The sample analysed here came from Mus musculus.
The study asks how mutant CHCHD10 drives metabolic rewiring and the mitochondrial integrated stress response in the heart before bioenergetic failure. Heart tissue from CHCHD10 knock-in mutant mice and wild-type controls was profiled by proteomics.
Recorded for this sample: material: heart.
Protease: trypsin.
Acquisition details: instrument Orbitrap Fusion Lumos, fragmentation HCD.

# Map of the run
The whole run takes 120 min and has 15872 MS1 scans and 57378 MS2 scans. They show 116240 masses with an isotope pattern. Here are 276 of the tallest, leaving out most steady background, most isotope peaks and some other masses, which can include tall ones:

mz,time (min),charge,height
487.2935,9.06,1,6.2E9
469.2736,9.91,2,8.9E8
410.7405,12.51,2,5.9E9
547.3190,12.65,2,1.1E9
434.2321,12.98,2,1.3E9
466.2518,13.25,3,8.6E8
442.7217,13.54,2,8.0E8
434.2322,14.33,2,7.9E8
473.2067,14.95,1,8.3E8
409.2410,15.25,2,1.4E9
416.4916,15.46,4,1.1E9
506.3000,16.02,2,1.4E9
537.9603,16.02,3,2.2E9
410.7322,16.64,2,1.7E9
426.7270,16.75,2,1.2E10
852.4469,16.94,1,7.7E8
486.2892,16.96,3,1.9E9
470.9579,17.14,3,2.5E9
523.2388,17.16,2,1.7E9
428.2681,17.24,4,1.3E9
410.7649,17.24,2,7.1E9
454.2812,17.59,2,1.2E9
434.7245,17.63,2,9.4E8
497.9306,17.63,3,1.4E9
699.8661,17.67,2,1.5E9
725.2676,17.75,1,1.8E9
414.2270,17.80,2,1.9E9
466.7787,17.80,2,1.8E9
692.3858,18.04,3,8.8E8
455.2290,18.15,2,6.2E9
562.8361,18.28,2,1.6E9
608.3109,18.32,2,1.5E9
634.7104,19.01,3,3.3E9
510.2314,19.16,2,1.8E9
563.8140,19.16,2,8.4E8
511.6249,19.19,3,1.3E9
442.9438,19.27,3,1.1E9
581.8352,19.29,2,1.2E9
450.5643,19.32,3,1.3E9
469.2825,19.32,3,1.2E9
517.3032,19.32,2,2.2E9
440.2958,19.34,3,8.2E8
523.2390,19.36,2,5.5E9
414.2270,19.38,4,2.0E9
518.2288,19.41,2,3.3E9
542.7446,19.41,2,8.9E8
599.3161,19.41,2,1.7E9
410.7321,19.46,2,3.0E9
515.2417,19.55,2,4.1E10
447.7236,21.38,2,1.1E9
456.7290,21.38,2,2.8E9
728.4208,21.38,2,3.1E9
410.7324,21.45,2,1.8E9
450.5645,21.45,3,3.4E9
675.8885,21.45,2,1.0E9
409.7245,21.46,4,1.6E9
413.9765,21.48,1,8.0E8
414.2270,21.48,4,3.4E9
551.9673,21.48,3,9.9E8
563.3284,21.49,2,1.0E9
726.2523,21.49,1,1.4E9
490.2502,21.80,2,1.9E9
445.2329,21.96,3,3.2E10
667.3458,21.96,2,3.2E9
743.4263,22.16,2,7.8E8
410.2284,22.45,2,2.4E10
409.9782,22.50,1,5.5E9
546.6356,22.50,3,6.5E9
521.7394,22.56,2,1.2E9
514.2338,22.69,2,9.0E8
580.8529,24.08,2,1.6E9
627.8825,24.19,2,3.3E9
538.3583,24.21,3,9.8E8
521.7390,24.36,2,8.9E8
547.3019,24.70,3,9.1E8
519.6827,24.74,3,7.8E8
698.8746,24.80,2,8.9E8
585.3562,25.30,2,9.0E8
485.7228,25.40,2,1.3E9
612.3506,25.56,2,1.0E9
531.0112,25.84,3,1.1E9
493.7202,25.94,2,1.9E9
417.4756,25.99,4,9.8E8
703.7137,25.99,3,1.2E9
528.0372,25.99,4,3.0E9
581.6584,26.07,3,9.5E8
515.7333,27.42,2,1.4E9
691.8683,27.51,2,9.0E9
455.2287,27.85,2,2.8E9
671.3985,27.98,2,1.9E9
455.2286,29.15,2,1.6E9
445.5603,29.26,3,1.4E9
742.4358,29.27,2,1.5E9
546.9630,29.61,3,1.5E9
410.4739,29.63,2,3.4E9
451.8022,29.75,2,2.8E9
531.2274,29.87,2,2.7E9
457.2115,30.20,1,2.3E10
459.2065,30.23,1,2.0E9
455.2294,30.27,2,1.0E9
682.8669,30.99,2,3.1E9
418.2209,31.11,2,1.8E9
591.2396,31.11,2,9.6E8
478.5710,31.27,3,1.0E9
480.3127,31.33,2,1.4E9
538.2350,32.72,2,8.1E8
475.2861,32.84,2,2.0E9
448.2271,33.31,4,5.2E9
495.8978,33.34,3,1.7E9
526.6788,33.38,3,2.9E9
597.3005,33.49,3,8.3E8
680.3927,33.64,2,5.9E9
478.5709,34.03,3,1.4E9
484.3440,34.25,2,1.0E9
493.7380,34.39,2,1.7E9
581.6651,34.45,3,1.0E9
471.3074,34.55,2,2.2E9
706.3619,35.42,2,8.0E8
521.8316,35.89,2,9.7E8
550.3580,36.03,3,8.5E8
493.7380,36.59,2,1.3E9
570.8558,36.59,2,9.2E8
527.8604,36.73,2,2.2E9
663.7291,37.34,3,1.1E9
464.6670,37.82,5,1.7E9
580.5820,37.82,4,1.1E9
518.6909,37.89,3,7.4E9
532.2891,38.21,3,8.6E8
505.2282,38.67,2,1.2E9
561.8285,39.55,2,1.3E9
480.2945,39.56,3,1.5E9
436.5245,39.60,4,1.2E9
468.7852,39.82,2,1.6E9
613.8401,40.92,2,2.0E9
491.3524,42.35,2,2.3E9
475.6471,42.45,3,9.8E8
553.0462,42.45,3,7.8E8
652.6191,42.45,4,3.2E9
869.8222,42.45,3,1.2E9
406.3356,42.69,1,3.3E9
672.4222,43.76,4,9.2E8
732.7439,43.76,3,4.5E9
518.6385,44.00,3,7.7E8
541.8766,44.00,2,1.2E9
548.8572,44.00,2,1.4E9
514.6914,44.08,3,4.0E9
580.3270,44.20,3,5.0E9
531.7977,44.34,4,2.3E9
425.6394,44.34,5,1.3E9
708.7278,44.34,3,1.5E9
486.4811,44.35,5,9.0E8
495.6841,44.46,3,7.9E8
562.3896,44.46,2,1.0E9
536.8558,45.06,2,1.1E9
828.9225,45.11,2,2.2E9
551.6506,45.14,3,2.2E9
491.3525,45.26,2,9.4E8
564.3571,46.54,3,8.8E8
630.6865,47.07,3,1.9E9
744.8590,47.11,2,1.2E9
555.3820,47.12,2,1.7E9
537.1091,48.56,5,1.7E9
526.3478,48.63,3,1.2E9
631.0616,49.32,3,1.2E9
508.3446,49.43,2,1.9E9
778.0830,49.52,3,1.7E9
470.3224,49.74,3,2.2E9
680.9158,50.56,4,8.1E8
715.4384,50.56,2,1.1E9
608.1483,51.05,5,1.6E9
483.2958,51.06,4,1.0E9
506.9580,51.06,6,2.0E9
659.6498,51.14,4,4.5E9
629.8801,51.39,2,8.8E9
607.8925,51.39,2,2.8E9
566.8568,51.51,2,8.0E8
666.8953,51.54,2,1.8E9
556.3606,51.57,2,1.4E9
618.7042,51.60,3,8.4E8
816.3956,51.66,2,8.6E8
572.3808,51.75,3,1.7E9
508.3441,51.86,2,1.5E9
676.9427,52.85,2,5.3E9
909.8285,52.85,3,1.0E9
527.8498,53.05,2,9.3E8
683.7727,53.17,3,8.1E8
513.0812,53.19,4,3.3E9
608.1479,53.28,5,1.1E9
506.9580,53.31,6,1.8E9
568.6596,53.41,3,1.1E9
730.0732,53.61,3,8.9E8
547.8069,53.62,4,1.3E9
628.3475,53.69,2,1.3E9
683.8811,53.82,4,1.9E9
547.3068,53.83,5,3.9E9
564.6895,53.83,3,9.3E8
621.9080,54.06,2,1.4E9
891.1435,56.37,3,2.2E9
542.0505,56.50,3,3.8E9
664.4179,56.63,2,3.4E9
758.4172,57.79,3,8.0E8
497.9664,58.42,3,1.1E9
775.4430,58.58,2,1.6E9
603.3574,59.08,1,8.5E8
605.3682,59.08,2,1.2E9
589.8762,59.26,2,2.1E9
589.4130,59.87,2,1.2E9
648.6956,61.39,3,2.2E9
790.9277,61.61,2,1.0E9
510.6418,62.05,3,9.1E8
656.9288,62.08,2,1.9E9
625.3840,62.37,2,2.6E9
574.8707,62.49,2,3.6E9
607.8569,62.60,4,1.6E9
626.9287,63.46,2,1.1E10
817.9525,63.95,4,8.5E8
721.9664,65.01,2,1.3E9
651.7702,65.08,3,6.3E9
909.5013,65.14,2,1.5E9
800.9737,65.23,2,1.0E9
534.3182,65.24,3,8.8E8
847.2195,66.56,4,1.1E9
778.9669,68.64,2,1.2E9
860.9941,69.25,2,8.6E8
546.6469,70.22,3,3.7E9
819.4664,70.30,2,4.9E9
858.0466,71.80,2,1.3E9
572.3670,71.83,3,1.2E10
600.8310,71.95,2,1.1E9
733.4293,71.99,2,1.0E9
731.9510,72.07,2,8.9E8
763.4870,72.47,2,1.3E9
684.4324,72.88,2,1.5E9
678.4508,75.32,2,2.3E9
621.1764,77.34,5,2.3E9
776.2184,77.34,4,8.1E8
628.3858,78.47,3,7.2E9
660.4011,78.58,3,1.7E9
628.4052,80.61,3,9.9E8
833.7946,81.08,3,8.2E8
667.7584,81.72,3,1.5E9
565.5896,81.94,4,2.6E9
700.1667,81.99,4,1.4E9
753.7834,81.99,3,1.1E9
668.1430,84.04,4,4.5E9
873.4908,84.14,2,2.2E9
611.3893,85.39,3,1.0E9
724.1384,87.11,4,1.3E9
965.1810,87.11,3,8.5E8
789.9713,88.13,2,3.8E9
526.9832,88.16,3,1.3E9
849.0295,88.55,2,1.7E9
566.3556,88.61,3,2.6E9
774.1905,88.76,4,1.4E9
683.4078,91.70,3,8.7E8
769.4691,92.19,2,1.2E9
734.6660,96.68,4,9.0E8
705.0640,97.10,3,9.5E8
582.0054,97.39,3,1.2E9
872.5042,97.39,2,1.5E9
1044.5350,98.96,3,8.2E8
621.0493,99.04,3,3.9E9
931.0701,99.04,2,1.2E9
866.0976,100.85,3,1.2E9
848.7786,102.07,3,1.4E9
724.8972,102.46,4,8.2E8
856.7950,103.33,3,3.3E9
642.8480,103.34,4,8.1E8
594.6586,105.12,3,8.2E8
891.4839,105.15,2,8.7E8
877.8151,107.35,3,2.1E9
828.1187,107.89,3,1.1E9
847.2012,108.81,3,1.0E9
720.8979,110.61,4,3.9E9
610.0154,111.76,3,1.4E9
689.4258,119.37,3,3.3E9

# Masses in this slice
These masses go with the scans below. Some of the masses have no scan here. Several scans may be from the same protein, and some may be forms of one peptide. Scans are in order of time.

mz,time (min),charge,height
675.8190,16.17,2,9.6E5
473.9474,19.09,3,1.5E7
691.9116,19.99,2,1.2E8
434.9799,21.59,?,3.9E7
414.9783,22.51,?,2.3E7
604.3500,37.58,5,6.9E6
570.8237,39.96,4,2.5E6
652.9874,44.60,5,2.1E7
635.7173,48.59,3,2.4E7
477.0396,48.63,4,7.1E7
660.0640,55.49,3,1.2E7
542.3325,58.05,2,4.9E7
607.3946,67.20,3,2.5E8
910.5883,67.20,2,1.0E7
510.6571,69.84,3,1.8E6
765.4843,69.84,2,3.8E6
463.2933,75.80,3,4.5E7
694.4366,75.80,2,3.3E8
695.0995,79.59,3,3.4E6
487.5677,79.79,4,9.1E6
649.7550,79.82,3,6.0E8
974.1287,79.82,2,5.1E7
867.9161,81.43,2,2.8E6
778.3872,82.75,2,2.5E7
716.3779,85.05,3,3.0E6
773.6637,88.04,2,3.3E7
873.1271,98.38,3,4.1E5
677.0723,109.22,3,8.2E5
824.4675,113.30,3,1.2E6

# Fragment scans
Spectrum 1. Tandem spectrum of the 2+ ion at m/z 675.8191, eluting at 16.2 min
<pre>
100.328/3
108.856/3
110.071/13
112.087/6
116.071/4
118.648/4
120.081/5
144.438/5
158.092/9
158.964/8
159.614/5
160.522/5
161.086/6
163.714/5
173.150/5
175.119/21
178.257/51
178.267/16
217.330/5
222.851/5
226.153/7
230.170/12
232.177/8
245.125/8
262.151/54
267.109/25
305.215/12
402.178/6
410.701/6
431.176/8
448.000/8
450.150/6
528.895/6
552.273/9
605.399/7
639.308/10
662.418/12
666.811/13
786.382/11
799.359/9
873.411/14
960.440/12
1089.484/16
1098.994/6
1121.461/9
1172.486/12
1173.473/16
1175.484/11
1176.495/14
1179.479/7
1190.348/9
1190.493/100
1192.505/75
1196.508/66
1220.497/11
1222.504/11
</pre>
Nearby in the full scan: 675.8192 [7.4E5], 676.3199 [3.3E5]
Fragment matches: 262.151 -> y2 | 175.119 -> y1 | 1089.484 -> b7 | 873.411 -> b5 | 666.811 -> prec-H2O^2 | 960.440 -> b6 | 305.215 -> cleaved tag | 786.382 -> b4 | 639.308 -> b3 | 552.273 -> b2 | 158.092 -> y1-NH3 | 799.359 -> y7 | 245.125 -> y2-NH3 | 112.087 -> imm R-NH3 | 120.081 -> imm F
Peptide: (tmtpro)-SC(cam)SFSSESR [99%]
Protein: DENN domain-containing protein 4C (Dennd4c, A6H8H2)

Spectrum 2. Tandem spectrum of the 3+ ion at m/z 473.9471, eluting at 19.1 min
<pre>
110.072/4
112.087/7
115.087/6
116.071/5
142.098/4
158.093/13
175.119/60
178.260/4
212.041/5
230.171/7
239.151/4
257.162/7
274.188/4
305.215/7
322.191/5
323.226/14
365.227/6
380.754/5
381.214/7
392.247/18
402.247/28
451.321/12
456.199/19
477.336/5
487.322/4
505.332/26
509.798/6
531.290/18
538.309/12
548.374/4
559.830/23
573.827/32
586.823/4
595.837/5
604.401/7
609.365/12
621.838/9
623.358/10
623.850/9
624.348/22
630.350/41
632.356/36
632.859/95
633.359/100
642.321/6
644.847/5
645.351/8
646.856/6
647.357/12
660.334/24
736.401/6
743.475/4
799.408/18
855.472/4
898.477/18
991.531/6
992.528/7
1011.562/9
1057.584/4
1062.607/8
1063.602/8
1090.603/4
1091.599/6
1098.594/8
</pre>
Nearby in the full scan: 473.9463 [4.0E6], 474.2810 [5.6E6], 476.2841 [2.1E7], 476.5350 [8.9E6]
Fragment matches: 175.119 -> y1 | 573.827 -> b8^2 | 402.247 -> y4 | 505.332 -> b2 | 660.334 -> y6 | 898.477 -> y8-NH3 | 799.408 -> y7-NH3 | 392.247 -> b1 | 531.290 -> y5 | 158.093 -> y1-NH3 | 538.309 -> b7^2 | 623.358 -> b9^2 | 1011.562 -> y9-NH3 | 305.215 -> cleaved tag | 257.162 -> y2-NH3 | 604.401 -> b3 | 112.087 -> imm R-NH3 | 509.798 -> b6^2 | 642.321 -> y6-H2O | 477.336 -> a2 | 380.754 -> b4^2 | 274.188 -> y2 | 743.475 -> b4-NH3 | 487.322 -> b2-H2O
Peptide: (tmtpro)-SIVREEGAVR [99%]
Protein: Mitochondrial coenzyme A transporter SLC25A42 (Slc25a42, Q8R0Y8)

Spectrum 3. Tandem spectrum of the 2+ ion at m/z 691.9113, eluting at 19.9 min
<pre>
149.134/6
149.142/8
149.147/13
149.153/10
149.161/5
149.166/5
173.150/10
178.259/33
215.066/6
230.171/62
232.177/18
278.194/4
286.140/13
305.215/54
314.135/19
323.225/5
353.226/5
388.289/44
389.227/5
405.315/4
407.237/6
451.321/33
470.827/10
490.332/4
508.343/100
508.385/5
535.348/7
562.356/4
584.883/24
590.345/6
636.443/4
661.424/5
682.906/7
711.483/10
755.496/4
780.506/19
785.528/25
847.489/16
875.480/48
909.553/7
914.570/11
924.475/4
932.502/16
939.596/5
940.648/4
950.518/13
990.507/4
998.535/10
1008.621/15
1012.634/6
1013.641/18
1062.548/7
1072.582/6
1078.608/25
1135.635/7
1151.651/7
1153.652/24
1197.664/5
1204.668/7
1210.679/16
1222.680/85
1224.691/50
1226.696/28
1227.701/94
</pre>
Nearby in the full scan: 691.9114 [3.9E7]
Fragment matches: 508.343 -> y2 | 305.215 -> cleaved tag | 875.480 -> b5 | 451.321 -> y1 | 584.883 -> y5^2 | 314.135 -> b3 | 847.489 -> a5 | 932.502 -> b6 | 286.140 -> a3 | 535.348 -> y4^2 | 682.906 -> prec-H2O^2 | 215.066 -> b2 | 661.424 -> internal VEK(tmtpro) | 940.648 -> y3 | 490.332 -> y2-H2O
Peptide: (ac)-GDVEK(tmtpro)GK(tmtpro) [99%]
Protein: Cytochrome c, somatic (Cycs, P62897)

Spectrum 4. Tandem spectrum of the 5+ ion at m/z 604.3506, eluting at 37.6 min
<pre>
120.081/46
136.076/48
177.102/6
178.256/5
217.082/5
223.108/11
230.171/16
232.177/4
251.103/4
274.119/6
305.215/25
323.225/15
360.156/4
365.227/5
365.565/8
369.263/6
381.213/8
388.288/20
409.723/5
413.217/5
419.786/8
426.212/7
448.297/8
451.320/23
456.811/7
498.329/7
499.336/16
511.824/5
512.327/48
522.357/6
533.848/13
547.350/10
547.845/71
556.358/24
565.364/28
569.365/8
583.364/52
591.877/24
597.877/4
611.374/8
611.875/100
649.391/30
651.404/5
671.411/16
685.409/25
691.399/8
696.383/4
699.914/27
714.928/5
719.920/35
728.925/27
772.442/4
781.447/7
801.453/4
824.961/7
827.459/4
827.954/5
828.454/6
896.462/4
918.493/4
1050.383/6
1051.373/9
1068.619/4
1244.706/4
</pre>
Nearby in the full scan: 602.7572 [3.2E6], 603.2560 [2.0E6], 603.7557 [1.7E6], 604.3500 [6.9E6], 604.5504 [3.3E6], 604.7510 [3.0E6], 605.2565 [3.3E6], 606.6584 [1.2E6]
Fragment matches: 611.875 -> b7^2 | 547.845 -> b5^2 | 583.364 -> b6^2 | 512.327 -> b4^2 | 136.076 -> imm Y | 120.081 -> imm F | 719.920 -> b9-H2O^2 | 649.391 -> y6^2 | 565.364 -> y2 | 699.914 -> y7^2 | 728.925 -> b9^2 | 305.215 -> cleaved tag | 685.409 -> b8^2 | 591.877 -> y5^2 | 556.358 -> y4^2 | 451.320 -> y1 | 499.336 -> y3^2 | 223.108 -> internal SY-CO | 547.350 -> y2-H2O | 448.297 -> b3^2 | 691.399 -> y7-NH3^2 | 419.786 -> b2^2 | 781.447 -> y8^2 | 824.961 -> y9^2 | 369.263 -> b1^2 | 217.082 -> internal TD | 772.442 -> y8-H2O^2 | 251.103 -> internal SY | 918.493 -> b12^2 | 801.453 -> b10-H2O^2
Peptide: (tmtpro)-K(tmtpro)TGQAAGFSYTDANK(tmtpro)NK(tmtpro) [99%]
Protein: Cytochrome c, somatic (Cycs, P62897)

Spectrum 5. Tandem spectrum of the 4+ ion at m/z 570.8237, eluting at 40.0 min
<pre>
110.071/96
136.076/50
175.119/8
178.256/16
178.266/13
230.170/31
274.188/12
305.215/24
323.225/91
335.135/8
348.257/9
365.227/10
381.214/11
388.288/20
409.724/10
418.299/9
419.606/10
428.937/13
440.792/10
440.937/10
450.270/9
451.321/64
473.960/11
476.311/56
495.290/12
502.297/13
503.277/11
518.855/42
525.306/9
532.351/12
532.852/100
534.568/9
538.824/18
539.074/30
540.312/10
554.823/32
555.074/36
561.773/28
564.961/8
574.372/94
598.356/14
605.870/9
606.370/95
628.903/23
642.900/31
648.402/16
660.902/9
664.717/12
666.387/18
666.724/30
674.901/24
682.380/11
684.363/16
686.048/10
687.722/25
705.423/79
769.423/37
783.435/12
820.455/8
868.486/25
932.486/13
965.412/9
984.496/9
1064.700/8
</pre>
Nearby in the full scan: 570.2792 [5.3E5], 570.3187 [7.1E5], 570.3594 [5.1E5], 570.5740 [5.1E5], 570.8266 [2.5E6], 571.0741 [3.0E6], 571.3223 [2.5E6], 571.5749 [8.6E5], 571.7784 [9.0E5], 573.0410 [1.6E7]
Fragment matches: none
Peptide: none found

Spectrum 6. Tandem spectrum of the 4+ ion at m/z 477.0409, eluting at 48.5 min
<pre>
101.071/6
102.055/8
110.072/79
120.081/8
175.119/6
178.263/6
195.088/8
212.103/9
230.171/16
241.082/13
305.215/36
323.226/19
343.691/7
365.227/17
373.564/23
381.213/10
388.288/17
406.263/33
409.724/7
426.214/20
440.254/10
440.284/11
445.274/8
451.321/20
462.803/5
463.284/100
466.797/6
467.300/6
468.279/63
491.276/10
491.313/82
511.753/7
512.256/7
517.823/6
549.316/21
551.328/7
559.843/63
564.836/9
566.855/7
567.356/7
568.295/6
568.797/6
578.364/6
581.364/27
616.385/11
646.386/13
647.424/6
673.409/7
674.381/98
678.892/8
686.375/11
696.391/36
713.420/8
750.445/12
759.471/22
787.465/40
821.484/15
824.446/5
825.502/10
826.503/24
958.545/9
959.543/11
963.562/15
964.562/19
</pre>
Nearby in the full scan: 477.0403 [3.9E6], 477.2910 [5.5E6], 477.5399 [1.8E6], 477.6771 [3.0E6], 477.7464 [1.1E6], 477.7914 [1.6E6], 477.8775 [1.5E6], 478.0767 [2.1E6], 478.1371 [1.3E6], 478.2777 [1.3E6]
Fragment matches: 463.284 -> b2 | 674.381 -> b4 | 491.313 -> y6^2 | 110.072 -> imm H | 559.843 -> y7^2 | 787.465 -> b5 | 305.215 -> cleaved tag | 406.263 -> b1 | 373.564 -> y7^3 | 759.471 -> a5 | 451.321 -> y1 | 646.386 -> a4 | 750.445 -> y11^2 | 616.385 -> y8^2 | 491.276 -> b7^2 | 212.103 -> internal PN | 195.088 -> internal HG | 120.081 -> imm F | 713.420 -> y10-NH3^2 | 445.274 -> b2-H2O | 673.409 -> y9^2 | 551.328 -> y7-NH3^2 | 462.803 -> y5^2
Peptide: (tmtpro)-TGPNLHGLFGRK(tmtpro) [99%]
Protein: Cytochrome c, somatic (Cycs, P62897)

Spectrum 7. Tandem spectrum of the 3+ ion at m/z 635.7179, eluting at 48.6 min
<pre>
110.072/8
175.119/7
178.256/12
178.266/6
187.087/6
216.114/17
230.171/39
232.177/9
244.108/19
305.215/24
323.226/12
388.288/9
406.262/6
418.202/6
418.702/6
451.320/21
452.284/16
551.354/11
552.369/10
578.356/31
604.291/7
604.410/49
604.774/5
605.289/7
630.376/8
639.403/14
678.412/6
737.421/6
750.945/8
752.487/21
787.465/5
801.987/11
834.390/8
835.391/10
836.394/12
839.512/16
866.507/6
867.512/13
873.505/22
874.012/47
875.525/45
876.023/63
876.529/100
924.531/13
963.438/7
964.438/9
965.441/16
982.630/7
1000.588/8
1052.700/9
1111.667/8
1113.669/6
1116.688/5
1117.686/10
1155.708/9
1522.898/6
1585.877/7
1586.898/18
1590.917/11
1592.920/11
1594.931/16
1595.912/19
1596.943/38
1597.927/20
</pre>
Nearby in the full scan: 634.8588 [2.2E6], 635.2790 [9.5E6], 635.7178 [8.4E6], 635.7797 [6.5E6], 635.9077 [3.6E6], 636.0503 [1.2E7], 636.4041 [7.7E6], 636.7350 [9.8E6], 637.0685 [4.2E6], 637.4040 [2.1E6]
Same neutral mass as scan 6, at another charge and at about the same time. Recurring here: that scan's b1, b5 and y1.
Fragment matches: 305.215 -> cleaved tag | 451.320 -> y1 | 924.531 -> b6 | 110.072 -> imm H | 406.262 -> b1 | 787.465 -> b5
Peptide: (tmtpro)-TGPNLHGLFGRK(tmtpro) [90%]
Protein: Cytochrome c, somatic (Cycs, P62897)
Likely interfering peptide: (tmtpro)-FVK(tmtpro)GDISTK(tmtpro)/3 at m/z 636.40, with 551.354 -> b2 | 552.369 -> y2 | 639.403 -> y3 | 752.487 -> y4 | 867.512 -> y5 | 1155.708 -> b5

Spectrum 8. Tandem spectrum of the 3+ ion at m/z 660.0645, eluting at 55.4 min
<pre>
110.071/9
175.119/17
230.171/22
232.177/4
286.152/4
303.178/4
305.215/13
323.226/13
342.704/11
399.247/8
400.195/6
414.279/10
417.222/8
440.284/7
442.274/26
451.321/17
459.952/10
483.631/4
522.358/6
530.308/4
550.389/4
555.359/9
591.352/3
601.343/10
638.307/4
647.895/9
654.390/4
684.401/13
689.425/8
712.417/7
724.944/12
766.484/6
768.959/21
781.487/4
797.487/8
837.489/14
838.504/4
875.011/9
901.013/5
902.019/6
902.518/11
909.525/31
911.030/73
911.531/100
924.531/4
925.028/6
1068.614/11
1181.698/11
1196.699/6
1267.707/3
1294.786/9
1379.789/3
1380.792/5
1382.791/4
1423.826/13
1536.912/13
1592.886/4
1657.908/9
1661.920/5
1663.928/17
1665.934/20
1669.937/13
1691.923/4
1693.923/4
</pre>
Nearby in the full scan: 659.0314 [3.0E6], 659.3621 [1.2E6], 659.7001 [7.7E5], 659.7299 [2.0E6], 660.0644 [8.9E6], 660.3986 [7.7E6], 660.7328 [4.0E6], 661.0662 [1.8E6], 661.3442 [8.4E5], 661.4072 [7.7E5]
Fragment matches: none
Peptide: not identified

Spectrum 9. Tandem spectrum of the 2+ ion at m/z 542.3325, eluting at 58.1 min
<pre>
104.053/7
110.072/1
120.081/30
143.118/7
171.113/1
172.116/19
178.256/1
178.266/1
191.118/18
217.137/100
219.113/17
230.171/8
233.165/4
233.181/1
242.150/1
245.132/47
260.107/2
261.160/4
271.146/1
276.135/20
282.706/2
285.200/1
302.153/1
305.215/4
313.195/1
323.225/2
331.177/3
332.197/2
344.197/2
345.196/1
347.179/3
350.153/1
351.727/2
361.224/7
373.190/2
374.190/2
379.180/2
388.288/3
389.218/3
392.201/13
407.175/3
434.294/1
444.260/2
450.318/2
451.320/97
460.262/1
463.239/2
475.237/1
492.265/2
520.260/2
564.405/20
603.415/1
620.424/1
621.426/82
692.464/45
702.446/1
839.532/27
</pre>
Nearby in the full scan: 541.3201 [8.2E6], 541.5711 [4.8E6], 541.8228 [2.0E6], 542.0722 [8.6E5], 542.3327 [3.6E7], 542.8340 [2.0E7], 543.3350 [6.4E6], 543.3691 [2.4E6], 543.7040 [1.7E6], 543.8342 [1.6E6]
Fragment matches: 217.137 -> a2 | 451.320 -> y1 | 621.426 -> y3 | 245.132 -> b2 | 692.464 -> y4 | 120.081 -> imm F | 839.532 -> y5 | 564.405 -> y2 | 276.135 -> internal FAG | 191.118 -> internal FA-CO | 219.113 -> internal FA | 392.201 -> b3 | 104.053 -> imm M | 143.118 -> internal GI-CO | 261.160 -> internal IF | 305.215 -> cleaved tag | 233.165 -> internal IF-CO | 389.218 -> internal IFAG | 374.190 -> b3-H2O | 492.265 -> a5 | 332.197 -> internal IFA | 463.239 -> b4 | 520.260 -> b5 | 242.150 -> internal AGI | 603.415 -> y3-H2O | 434.294 -> y1-NH3 | 171.113 -> internal GI
Peptide: MIFAGIK(tmtpro) [95%]
Protein: Cytochrome c, somatic (Cycs, P62897) (or a close relative)

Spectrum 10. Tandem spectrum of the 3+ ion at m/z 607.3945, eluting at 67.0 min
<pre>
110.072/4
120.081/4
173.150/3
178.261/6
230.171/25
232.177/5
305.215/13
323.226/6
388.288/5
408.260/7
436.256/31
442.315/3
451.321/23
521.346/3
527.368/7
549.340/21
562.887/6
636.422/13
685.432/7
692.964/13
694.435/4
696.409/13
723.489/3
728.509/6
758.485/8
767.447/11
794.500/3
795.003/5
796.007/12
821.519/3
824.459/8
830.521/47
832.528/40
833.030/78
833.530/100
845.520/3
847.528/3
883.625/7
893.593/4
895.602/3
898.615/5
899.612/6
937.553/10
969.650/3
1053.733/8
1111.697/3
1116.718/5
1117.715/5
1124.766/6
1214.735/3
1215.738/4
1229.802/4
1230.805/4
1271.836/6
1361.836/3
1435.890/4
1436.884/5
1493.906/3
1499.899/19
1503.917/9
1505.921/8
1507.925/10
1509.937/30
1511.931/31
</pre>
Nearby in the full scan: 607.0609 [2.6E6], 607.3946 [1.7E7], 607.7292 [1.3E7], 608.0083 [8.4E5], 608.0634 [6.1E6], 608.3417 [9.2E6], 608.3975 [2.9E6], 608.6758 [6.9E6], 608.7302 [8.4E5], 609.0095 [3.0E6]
Fragment matches: 436.256 -> b1 | 451.321 -> y1 | 549.340 -> b2 | 696.409 -> b3 | 636.422 -> y6^2 | 305.215 -> cleaved tag | 692.964 -> y7^2 | 767.447 -> b4 | 937.553 -> b6 | 1053.733 -> y4 | 685.432 -> b7^2 | 883.625 -> y2 | 527.368 -> y4^2 | 408.260 -> a1 | 562.887 -> y5^2 | 1124.766 -> y5 | 1271.836 -> y6 | 120.081 -> imm F | 521.346 -> a2 | 442.315 -> y2^2
Peptide: (tmtpro)-MIFAGIK(tmtpro)K(tmtpro) [99%]
Protein: Cytochrome c, somatic (Cycs, P62897) (or a close relative)

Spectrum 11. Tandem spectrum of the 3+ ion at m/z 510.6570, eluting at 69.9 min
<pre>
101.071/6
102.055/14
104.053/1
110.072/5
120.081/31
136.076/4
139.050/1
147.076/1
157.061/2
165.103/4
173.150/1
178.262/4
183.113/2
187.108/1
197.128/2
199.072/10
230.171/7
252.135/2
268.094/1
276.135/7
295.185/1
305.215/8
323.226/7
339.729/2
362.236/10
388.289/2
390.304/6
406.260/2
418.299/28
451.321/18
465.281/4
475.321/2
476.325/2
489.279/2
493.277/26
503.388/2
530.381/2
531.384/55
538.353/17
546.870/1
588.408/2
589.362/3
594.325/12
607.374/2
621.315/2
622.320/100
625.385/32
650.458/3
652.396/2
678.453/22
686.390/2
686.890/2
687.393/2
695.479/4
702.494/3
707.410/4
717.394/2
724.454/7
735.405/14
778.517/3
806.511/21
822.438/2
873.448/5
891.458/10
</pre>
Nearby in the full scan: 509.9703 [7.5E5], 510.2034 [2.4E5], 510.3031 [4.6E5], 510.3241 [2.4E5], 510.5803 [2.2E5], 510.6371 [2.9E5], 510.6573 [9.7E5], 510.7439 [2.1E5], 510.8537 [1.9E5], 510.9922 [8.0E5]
Fragment matches: 531.384 -> b2 | 625.385 -> y3 | 120.081 -> imm F | 418.299 -> b1 | 678.453 -> b3 | 806.511 -> b4 | 451.321 -> y1 | 538.353 -> y2 | 305.215 -> cleaved tag | 724.454 -> y4 | 276.135 -> internal FQ | 390.304 -> a1 | 101.071 -> imm Q | 650.458 -> a3 | 778.517 -> a4 | 503.388 -> a2 | 607.374 -> y3-H2O | 187.108 -> internal VS
Peptide: (tmtpro)-IIFQVSSK(tmtpro) [99%]
Protein: Mitochondrial coenzyme A transporter SLC25A42 (Slc25a42, Q8R0Y8)

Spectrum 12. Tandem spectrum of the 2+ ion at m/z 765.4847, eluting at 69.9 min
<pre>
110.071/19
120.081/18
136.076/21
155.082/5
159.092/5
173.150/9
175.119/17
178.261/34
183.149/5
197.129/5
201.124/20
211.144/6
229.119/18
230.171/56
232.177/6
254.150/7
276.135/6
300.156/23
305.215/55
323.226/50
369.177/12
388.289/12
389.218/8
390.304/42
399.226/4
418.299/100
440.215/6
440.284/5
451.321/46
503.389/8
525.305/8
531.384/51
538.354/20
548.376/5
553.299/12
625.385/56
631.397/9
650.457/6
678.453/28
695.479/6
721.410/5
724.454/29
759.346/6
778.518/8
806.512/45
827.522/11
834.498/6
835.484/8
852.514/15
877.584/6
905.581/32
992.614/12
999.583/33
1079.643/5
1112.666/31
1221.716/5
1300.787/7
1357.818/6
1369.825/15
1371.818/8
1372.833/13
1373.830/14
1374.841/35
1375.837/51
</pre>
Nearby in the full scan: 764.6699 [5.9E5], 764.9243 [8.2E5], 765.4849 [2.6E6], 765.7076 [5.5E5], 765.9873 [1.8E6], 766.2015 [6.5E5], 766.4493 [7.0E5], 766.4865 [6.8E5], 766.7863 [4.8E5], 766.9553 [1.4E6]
Same neutral mass as scan 11, in a different charge state and at about the same time. Recurring here: that scan's b1, b2, b3, b4, y1, y2, y3 and y4.
Fragment matches: 418.299 -> b1 | 625.385 -> y3 | 305.215 -> cleaved tag | 531.384 -> b2 | 451.321 -> y1 | 806.512 -> b4 | 390.304 -> a1 | 999.583 -> y6 | 905.581 -> b5 | 1112.666 -> y7 | 724.454 -> y4 | 678.453 -> b3 | 538.354 -> y2 | 120.081 -> imm F | 852.514 -> y5 | 992.614 -> b6 | 389.218 -> internal IFQ | 835.484 -> y5-NH3 | 503.389 -> a2 | 778.518 -> a4 | 276.135 -> internal FQ | 650.457 -> a3 | 834.498 -> y5-H2O | 877.584 -> a5 | 1079.643 -> b7
Peptide: (tmtpro)-IIFQVSSK(tmtpro) [99%]
Protein: Mitochondrial coenzyme A transporter SLC25A42 (Slc25a42, Q8R0Y8)

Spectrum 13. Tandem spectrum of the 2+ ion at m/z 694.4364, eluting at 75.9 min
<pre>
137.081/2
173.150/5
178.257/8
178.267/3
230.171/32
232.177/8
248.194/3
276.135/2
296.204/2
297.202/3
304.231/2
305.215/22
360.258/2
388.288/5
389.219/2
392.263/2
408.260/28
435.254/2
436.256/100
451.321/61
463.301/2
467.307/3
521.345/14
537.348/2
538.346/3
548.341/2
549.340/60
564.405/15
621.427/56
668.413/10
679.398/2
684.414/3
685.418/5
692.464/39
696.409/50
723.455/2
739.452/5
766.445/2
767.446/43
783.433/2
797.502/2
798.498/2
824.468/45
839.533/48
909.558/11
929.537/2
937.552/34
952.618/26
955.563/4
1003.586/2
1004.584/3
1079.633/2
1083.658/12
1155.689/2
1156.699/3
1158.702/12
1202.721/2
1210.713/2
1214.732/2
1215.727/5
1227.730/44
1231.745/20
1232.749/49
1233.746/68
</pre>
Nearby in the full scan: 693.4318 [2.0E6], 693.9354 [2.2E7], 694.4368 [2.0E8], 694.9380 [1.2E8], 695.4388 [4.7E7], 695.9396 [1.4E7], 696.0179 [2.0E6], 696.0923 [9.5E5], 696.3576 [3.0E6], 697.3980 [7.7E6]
Compared with scan 9, this peptide measures about 304.21 Da heavier. Recurring here: that scan's y1, y2, y3, y4 and y5. Moved by the same mass: scan 9's b2 to 549.340, b3 to 696.409, b4 to 767.446, b5 to 824.468.
Fragment matches: 436.256 -> b1 | 451.321 -> y1 | 549.340 -> b2 | 621.427 -> y3 | 696.409 -> b3 | 839.533 -> y5 | 824.468 -> b5 | 767.446 -> b4 | 692.464 -> y4 | 937.552 -> b6 | 408.260 -> a1 | 952.618 -> y6 | 305.215 -> cleaved tag | 564.405 -> y2 | 521.345 -> a2 | 909.558 -> a6 | 668.413 -> a3 | 739.452 -> a4 | 389.219 -> internal IFAG | 276.135 -> internal FAG
Peptide: (tmtpro)-MIFAGIK(tmtpro) [99%]
Protein: Cytochrome c, somatic (Cycs, P62897) (or a close relative)

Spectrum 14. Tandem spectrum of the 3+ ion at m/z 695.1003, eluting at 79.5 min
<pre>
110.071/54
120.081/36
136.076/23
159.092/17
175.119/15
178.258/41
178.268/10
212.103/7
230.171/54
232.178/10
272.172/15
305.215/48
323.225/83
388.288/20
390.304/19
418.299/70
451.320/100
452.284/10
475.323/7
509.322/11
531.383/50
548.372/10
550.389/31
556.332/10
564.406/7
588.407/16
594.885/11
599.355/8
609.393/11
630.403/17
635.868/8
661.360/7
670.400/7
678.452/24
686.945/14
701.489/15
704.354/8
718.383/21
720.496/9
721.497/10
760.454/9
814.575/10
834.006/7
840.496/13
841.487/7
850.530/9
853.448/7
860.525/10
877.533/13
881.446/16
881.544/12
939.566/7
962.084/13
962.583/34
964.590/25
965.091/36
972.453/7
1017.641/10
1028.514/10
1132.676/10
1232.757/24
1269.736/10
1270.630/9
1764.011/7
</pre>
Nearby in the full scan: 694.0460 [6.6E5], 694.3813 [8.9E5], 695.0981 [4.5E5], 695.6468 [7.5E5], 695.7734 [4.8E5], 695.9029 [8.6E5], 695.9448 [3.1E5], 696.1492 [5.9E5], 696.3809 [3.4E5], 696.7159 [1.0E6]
Fragment matches: 451.320 -> y1 | 110.071 -> imm H | 305.215 -> cleaved tag | 701.489 -> b4 | 509.322 -> y6^2 | 1269.736 -> y8 | 1132.676 -> y7 | 814.575 -> b5 | 1017.641 -> y6 | 760.454 -> b11^2 | 564.406 -> y2
Peptide: (tmtpro)-VLLALHDRAPQ(deam)LK(tmtpro) [90%]
Protein: Set1/Ash2 histone methyltransferase complex subunit ASH2 (Ash2l, Q91X20)

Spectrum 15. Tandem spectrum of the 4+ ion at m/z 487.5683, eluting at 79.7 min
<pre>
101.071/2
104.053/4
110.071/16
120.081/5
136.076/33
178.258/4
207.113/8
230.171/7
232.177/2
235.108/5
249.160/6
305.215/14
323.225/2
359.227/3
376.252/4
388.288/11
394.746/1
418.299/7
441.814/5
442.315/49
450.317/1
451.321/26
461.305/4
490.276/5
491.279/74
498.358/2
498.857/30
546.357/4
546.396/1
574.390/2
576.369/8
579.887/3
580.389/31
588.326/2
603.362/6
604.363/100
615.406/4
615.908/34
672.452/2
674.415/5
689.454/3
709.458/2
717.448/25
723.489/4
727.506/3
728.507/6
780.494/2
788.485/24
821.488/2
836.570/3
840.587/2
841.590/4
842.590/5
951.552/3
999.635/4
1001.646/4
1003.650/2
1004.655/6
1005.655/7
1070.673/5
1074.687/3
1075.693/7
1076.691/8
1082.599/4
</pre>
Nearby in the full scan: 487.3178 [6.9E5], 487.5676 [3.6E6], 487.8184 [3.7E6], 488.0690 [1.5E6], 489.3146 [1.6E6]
Fragment matches: 604.363 -> b3 | 491.279 -> b2 | 442.315 -> y2^2 | 615.908 -> y5^2 | 136.076 -> imm Y | 580.389 -> y4^2 | 498.857 -> y3^2 | 451.321 -> y1 | 717.448 -> b4 | 788.485 -> b5 | 305.215 -> cleaved tag | 576.369 -> a3 | 207.113 -> internal AY-CO | 235.108 -> internal AY | 376.252 -> b1 | 689.454 -> a4 | 951.552 -> b6 | 780.494 -> internal AYLK(tmtpro) | 709.458 -> internal YLK(tmtpro) | 672.452 -> y6^2 | 546.396 -> internal LK(tmtpro)
Peptide: (tmtpro)-ADLIAYLK(tmtpro)K(tmtpro) [99%]
Protein: Cytochrome c, somatic (Cycs, P62897)

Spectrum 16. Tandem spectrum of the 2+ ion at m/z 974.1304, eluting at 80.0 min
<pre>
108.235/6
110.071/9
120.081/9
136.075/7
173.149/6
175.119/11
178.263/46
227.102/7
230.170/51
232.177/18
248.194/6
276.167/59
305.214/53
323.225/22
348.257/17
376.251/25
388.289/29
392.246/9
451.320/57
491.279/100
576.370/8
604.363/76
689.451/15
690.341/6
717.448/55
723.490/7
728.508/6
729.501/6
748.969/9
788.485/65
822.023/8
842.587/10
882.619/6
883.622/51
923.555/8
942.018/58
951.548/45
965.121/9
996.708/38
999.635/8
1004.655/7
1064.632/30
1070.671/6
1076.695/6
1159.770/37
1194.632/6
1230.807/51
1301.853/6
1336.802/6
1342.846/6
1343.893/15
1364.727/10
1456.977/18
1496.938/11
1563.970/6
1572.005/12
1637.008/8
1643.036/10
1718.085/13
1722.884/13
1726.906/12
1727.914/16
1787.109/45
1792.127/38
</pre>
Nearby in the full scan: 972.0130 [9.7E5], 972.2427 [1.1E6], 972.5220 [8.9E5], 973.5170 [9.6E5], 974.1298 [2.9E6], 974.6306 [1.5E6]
The same neutral mass as scan 15, at another charge and at about the same time. The peaks in common include that scan's b1, b2, b3, b4, b5, b6 and y1.
Fragment matches: 491.279 -> b2 | 604.363 -> b3 | 788.485 -> b5 | 451.320 -> y1 | 717.448 -> b4 | 305.214 -> cleaved tag | 1230.807 -> y5 | 883.622 -> y2 | 951.548 -> b6 | 996.708 -> y3 | 1159.770 -> y4 | 1064.632 -> b7 | 376.251 -> b1 | 1456.977 -> y7 | 348.257 -> a1 | 1343.893 -> y6 | 689.451 -> a4 | 1572.005 -> y8 | 1496.938 -> b8 | 748.969 -> b8^2 | 965.121 -> prec-H2O^2 | 576.370 -> a3 | 923.555 -> a6 | 136.075 -> imm Y
Peptide: (tmtpro)-ADLIAYLK(tmtpro)K(tmtpro) [99%]
Protein: Cytochrome c, somatic (Cycs, P62897)

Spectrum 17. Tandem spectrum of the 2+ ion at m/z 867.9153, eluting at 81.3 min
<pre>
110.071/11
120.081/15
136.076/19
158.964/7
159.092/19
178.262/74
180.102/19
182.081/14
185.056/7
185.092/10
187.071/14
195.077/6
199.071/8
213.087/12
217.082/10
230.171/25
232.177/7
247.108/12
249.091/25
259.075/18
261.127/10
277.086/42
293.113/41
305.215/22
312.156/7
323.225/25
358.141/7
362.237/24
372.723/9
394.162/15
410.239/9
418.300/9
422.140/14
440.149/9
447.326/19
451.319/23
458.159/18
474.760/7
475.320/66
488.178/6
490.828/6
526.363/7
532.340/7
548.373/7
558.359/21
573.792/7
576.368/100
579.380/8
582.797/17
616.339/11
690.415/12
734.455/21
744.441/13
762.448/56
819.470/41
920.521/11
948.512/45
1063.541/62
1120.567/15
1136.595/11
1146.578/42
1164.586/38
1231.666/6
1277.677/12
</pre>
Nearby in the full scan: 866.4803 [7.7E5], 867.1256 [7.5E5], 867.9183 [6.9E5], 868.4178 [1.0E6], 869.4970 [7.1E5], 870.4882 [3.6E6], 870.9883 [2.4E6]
Fragment matches: 576.368 -> b3 | 475.320 -> b2 | 1063.541 -> b7 | 762.448 -> b4 | 948.512 -> b6 | 277.086 -> internal M(ox)E | 1146.578 -> b8-H2O | 293.113 -> y2-H2O | 819.470 -> b5 | 1164.586 -> b8 | 249.091 -> internal M(ox)E-CO | 362.237 -> b1 | 305.215 -> cleaved tag | 734.455 -> a4 | 558.359 -> b3-H2O | 136.076 -> imm Y | 447.326 -> a2 | 159.092 -> imm W | 458.159 -> y3 | 259.075 -> internal M(ox)E-H2O | 394.162 -> y3-CH4SO | 187.071 -> internal GE | 182.081 -> y1 | 744.441 -> b4-H2O | 1277.677 -> b9 | 920.521 -> a6 | 1136.595 -> a8 | 217.082 -> internal DT | 261.127 -> internal LM(ox) | 440.149 -> y3-H2O | 199.071 -> internal DT-H2O | 548.373 -> a3 | 488.178 -> internal WGED
Peptide: (tmtpro)-GITWGEDTLM(ox)EY [99%]
Protein: Cytochrome c, somatic (Cycs, P62897)

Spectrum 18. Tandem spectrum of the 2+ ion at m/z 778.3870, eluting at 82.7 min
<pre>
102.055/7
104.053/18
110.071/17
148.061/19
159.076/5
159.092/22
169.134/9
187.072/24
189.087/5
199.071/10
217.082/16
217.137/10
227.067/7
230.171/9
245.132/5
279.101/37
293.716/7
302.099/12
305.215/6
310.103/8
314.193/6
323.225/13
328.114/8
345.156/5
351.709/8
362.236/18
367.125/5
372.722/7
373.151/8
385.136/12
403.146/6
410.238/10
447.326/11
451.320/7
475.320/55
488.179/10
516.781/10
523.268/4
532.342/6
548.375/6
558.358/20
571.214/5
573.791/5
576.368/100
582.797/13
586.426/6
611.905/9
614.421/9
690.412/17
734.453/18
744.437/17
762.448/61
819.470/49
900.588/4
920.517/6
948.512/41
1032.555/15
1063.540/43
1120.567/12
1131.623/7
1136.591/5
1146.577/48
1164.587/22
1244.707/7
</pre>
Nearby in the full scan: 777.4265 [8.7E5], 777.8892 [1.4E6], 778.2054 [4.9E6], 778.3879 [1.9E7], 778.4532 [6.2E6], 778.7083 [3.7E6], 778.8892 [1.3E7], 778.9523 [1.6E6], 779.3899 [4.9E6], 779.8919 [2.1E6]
Compared with scan 17, this peptide measures about 179.06 Da lighter. Recurring here: scan 17's b1, b2, b3, b4, b5, b6, b7 and b8. Shifted by that mass: that scan's y3 to 279.101 (y2 here).
Fragment matches: 576.368 -> b3 | 762.448 -> b4 | 475.320 -> b2 | 819.470 -> b5 | 1146.577 -> b8-H2O | 1063.540 -> b7 | 948.512 -> b6 | 279.101 -> y2 | 187.072 -> internal GE | 159.092 -> imm W | 1164.587 -> b8 | 558.358 -> b3-H2O | 148.061 -> y1 | 734.453 -> a4 | 104.053 -> imm M | 362.236 -> b1 | 744.437 -> b4-H2O | 217.082 -> internal DT | 302.099 -> internal GED | 447.326 -> a2 | 199.071 -> internal DT-H2O | 488.179 -> internal WGED | 217.137 -> internal LM-CO | 373.151 -> internal WGE | 102.055 -> imm E | 920.517 -> a6 | 403.146 -> internal GEDT | 305.215 -> cleaved tag | 548.375 -> a3 | 345.156 -> internal TWG | 1136.591 -> a8 | 245.132 -> internal LM | 159.076 -> internal GE-CO | 189.087 -> internal DT-CO
Peptide: (tmtpro)-GITWGEDTLME [99%]
Protein: Cytochrome c, somatic (Cycs, P62897)

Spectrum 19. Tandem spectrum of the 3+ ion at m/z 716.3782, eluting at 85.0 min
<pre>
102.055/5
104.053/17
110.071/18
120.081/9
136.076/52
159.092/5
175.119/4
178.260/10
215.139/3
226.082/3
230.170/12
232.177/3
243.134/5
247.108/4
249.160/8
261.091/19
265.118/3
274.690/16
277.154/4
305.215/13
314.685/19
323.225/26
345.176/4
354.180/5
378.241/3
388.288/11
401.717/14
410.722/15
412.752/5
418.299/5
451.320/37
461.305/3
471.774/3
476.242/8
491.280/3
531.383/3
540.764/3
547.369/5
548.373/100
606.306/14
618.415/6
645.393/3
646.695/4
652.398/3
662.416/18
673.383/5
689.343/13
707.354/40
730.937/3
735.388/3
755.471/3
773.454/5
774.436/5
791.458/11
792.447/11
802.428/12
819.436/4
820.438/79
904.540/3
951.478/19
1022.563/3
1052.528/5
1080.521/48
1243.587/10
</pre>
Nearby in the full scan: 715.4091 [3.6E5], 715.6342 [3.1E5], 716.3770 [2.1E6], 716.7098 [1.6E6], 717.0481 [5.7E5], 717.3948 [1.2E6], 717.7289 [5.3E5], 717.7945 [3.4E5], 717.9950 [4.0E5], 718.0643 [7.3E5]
Fragment matches: 548.373 -> y2 | 820.438 -> b5 | 136.076 -> imm Y | 1080.521 -> b7 | 707.354 -> b4 | 451.320 -> y1 | 261.091 -> internal ME | 951.478 -> b6 | 662.416 -> y3 | 104.053 -> imm M | 274.690 -> y2^2 | 606.306 -> b3 | 305.215 -> cleaved tag | 689.343 -> b4-H2O | 802.428 -> b5-H2O | 792.447 -> a5 | 791.458 -> y4 | 1243.587 -> b8 | 249.160 -> internal YL-CO | 243.134 -> internal LE | 773.454 -> y4-H2O | 102.055 -> imm E | 774.436 -> y4-NH3 | 1052.528 -> a7 | 277.154 -> internal YL | 215.139 -> internal TL | 904.540 -> y5 | 645.393 -> y3-NH3 | 491.280 -> b2
Peptide: (tmtpro)-GEDTLMEYLENPK(tmtpro) [99%]
Protein: Cytochrome c, somatic (Cycs, P62897)

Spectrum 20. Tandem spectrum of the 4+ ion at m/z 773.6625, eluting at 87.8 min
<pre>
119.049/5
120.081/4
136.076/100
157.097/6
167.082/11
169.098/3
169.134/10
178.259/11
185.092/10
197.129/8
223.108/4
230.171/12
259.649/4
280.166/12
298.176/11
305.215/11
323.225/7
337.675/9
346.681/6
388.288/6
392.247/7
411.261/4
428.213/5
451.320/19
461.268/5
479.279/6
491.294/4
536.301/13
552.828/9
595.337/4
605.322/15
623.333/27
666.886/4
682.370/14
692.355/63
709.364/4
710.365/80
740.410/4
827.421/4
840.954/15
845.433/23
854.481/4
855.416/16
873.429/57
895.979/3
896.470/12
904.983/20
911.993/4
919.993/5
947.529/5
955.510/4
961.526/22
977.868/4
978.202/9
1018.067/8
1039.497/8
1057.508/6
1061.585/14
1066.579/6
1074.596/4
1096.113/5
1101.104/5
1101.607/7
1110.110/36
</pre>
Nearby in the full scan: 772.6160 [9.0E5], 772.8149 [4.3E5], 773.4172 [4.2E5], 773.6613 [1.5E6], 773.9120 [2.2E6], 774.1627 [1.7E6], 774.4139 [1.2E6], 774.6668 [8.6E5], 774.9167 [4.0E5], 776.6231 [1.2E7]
Fragment matches: none
Peptide: no confident match

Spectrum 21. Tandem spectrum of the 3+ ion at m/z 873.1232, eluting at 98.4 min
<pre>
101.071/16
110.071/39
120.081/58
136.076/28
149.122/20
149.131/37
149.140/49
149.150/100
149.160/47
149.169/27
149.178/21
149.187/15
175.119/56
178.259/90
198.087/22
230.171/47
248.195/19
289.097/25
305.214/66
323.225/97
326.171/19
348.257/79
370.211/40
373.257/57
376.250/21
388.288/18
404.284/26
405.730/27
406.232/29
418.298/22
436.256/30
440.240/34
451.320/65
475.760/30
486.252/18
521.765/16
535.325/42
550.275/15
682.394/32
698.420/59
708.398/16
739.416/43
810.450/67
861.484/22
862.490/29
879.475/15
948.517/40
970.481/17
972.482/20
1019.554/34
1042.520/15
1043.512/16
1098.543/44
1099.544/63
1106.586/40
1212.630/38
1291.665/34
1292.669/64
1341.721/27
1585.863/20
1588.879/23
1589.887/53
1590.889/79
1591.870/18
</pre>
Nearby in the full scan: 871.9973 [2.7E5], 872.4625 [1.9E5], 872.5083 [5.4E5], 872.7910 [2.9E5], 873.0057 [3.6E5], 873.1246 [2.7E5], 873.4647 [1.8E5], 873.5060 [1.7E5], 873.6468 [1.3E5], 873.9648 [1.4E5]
Fragment matches: 810.450 -> b5 | 305.214 -> cleaved tag | 1099.544 -> b8 isotope | 698.420 -> y6 | 120.081 -> imm F | 373.257 -> y3 | 175.119 -> y1 | 1098.543 -> b8 | 739.416 -> b4 | 535.325 -> b2 | 948.517 -> y8 | 1106.586 -> y10 | 1019.554 -> y9 | 682.394 -> b3 | 436.256 -> b1 | 862.490 -> y7 isotope | 136.076 -> imm Y | 289.097 -> internal GAC(cam) | 861.484 -> y7 | 326.171 -> internal PLD | 970.481 -> b6
Peptide: (tmtpro)-MVFGAC(cam)AGLIGQ(deam)SASYPLDVVR picked at isotope +1 [70%] or (tmtpro)-MVFGAC(cam)AGLIGQSASYPLDVVR picked at isotope +2 [20%]
Deamidation and a 13C precursor both add about 1 Da.
Protein: Mitochondrial coenzyme A transporter SLC25A42 (Slc25a42, Q8R0Y8)

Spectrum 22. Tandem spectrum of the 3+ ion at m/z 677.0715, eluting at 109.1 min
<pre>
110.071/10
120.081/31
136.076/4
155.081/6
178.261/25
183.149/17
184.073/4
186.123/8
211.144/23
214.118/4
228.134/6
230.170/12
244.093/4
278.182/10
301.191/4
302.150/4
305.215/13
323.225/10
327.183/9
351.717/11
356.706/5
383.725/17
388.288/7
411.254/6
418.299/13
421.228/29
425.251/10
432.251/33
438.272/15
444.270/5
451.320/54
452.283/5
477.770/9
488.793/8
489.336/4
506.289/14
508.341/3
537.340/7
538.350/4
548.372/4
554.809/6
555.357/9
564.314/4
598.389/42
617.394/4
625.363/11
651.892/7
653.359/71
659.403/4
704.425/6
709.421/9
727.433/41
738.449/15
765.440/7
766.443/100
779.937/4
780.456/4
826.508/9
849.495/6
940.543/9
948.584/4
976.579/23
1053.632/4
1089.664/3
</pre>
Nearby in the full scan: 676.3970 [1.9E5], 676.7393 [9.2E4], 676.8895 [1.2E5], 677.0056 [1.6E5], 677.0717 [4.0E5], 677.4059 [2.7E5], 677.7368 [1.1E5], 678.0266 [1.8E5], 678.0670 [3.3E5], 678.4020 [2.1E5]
Fragment matches: 766.443 -> b4 | 653.359 -> b3 | 451.320 -> y1 | 598.389 -> y2 | 727.433 -> y3 | 120.081 -> imm F | 976.579 -> b6 | 211.144 -> internal LP | 183.149 -> internal LP-CO | 738.449 -> a4 | 438.272 -> internal PLLN | 506.289 -> b2 | 305.215 -> cleaved tag | 625.363 -> a3 | 826.508 -> y4 | 940.543 -> y5 | 709.421 -> y3-H2O | 186.123 -> internal NV-CO | 537.340 -> internal PLLNV | 228.134 -> internal LN | 214.118 -> internal NV | 948.584 -> a6 | 1053.632 -> y6 | 1089.664 -> b7
Peptide: (tmtpro)-SNFLPLLNVEFK(tmtpro) [99%]
Protein: DENN domain-containing protein 4C (Dennd4c, A6H8H2)

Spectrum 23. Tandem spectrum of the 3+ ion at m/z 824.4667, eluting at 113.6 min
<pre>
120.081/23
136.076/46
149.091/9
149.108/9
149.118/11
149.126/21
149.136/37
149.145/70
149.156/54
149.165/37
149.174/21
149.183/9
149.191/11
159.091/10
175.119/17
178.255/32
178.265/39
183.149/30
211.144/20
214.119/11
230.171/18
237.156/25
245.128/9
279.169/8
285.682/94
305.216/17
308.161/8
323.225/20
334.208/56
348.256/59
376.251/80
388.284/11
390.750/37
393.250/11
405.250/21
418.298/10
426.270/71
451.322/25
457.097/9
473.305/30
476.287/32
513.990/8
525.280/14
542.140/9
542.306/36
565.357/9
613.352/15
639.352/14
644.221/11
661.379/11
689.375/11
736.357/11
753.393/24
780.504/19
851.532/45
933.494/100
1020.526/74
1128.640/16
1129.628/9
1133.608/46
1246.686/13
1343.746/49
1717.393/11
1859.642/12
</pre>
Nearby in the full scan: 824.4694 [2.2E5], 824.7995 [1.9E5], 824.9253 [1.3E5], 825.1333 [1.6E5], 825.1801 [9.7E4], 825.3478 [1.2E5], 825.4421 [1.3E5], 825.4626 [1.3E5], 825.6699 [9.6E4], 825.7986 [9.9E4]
Fragment matches: 933.494 -> y8 | 376.251 -> b1 | 1020.526 -> y9 | 348.256 -> a1 | 1343.746 -> y12 | 136.076 -> imm Y | 1133.608 -> y10 | 851.532 -> b6 | 542.306 -> y5 | 476.287 -> internal PPPIA | 473.305 -> b2 | 120.081 -> imm F | 405.250 -> internal PPPI | 780.504 -> b5 | 305.216 -> cleaved tag | 175.119 -> y1 | 1128.640 -> b8 | 525.280 -> y5-NH3 | 639.352 -> internal PPPIAY | 1246.686 -> y11 | 689.375 -> y6
Peptide: (tmtpro)-APPPIAYNPLLSPFFPQAAR [99%]
Protein: Synaptopodin 2-like protein (Synpo2l, Q8BWB1)

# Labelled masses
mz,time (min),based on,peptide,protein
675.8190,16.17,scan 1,(tmtpro)-SC(cam)SFSSESR,Dennd4c
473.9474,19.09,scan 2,(tmtpro)-SIVREEGAVR,Slc25a42
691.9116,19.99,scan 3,(ac)-GDVEK(tmtpro)GK(tmtpro),Cycs
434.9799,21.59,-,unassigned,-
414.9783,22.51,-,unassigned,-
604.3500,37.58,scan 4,(tmtpro)-K(tmtpro)TGQAAGFSYTDANK(tmtpro)NK(tmtpro),Cycs
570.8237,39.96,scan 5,unassigned,-
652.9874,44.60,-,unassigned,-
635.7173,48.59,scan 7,(tmtpro)-TGPNLHGLFGRK(tmtpro),Cycs
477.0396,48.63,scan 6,(tmtpro)-TGPNLHGLFGRK(tmtpro),Cycs
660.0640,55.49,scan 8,unassigned,-
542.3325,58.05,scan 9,MIFAGIK(tmtpro),Cycs (or a close relative)
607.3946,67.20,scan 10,(tmtpro)-MIFAGIK(tmtpro)K(tmtpro),Cycs (or a close relative)
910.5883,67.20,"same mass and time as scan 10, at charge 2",(tmtpro)-MIFAGIK(tmtpro)K(tmtpro),Cycs (or a close relative)
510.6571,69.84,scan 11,(tmtpro)-IIFQVSSK(tmtpro),Slc25a42
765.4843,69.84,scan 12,(tmtpro)-IIFQVSSK(tmtpro),Slc25a42
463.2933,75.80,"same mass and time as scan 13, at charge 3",(tmtpro)-MIFAGIK(tmtpro),Cycs (or a close relative)
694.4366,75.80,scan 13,(tmtpro)-MIFAGIK(tmtpro),Cycs (or a close relative)
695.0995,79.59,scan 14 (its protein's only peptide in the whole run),(tmtpro)-VLLALHDRAPQ(deam)LK(tmtpro),Ash2l (rests on one peptide)
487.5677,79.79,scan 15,(tmtpro)-ADLIAYLK(tmtpro)K(tmtpro),Cycs
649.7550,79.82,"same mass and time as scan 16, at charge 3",(tmtpro)-ADLIAYLK(tmtpro)K(tmtpro),Cycs
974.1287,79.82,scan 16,(tmtpro)-ADLIAYLK(tmtpro)K(tmtpro),Cycs
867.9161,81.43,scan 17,(tmtpro)-GITWGEDTLM(ox)EY,Cycs
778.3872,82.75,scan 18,(tmtpro)-GITWGEDTLME,Cycs
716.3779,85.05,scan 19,(tmtpro)-GEDTLMEYLENPK(tmtpro),Cycs
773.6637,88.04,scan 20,unassigned,-
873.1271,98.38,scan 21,(tmtpro)-MVFGAC(cam)AGLIGQ(deam)SASYPLDVVR picked at isotope +1 (uncertain),Slc25a42
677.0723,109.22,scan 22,(tmtpro)-SNFLPLLNVEFK(tmtpro),Dennd4c
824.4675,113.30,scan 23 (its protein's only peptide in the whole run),(tmtpro)-APPPIAYNPLLSPFFPQAAR,Synpo2l (rests on one peptide)

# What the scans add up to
- Scans 1 and 22: 2 peptides of DENN domain-containing protein 4C (Dennd4c, A6H8H2). These scans cover residues 1041-1049 and 1524-1535 of its 1906 residues.
- Scans 2, 11, 12 and 21: 3 peptides of Mitochondrial coenzyme A transporter SLC25A42 (Slc25a42, Q8R0Y8). These scans cover residues 59-66, 230-251 and 273-282 of its 318 residues.
- Scans 3, 4, 6, 7, 9, 10, 13, 15, 16, 17, 18 and 19: 9 peptides of Cytochrome c, somatic (Cycs, P62897). These scans cover residues 2-8, 29-73, 81-88 and 93-101 of its 105 residues. 2 of the peptides could also come from a close relative.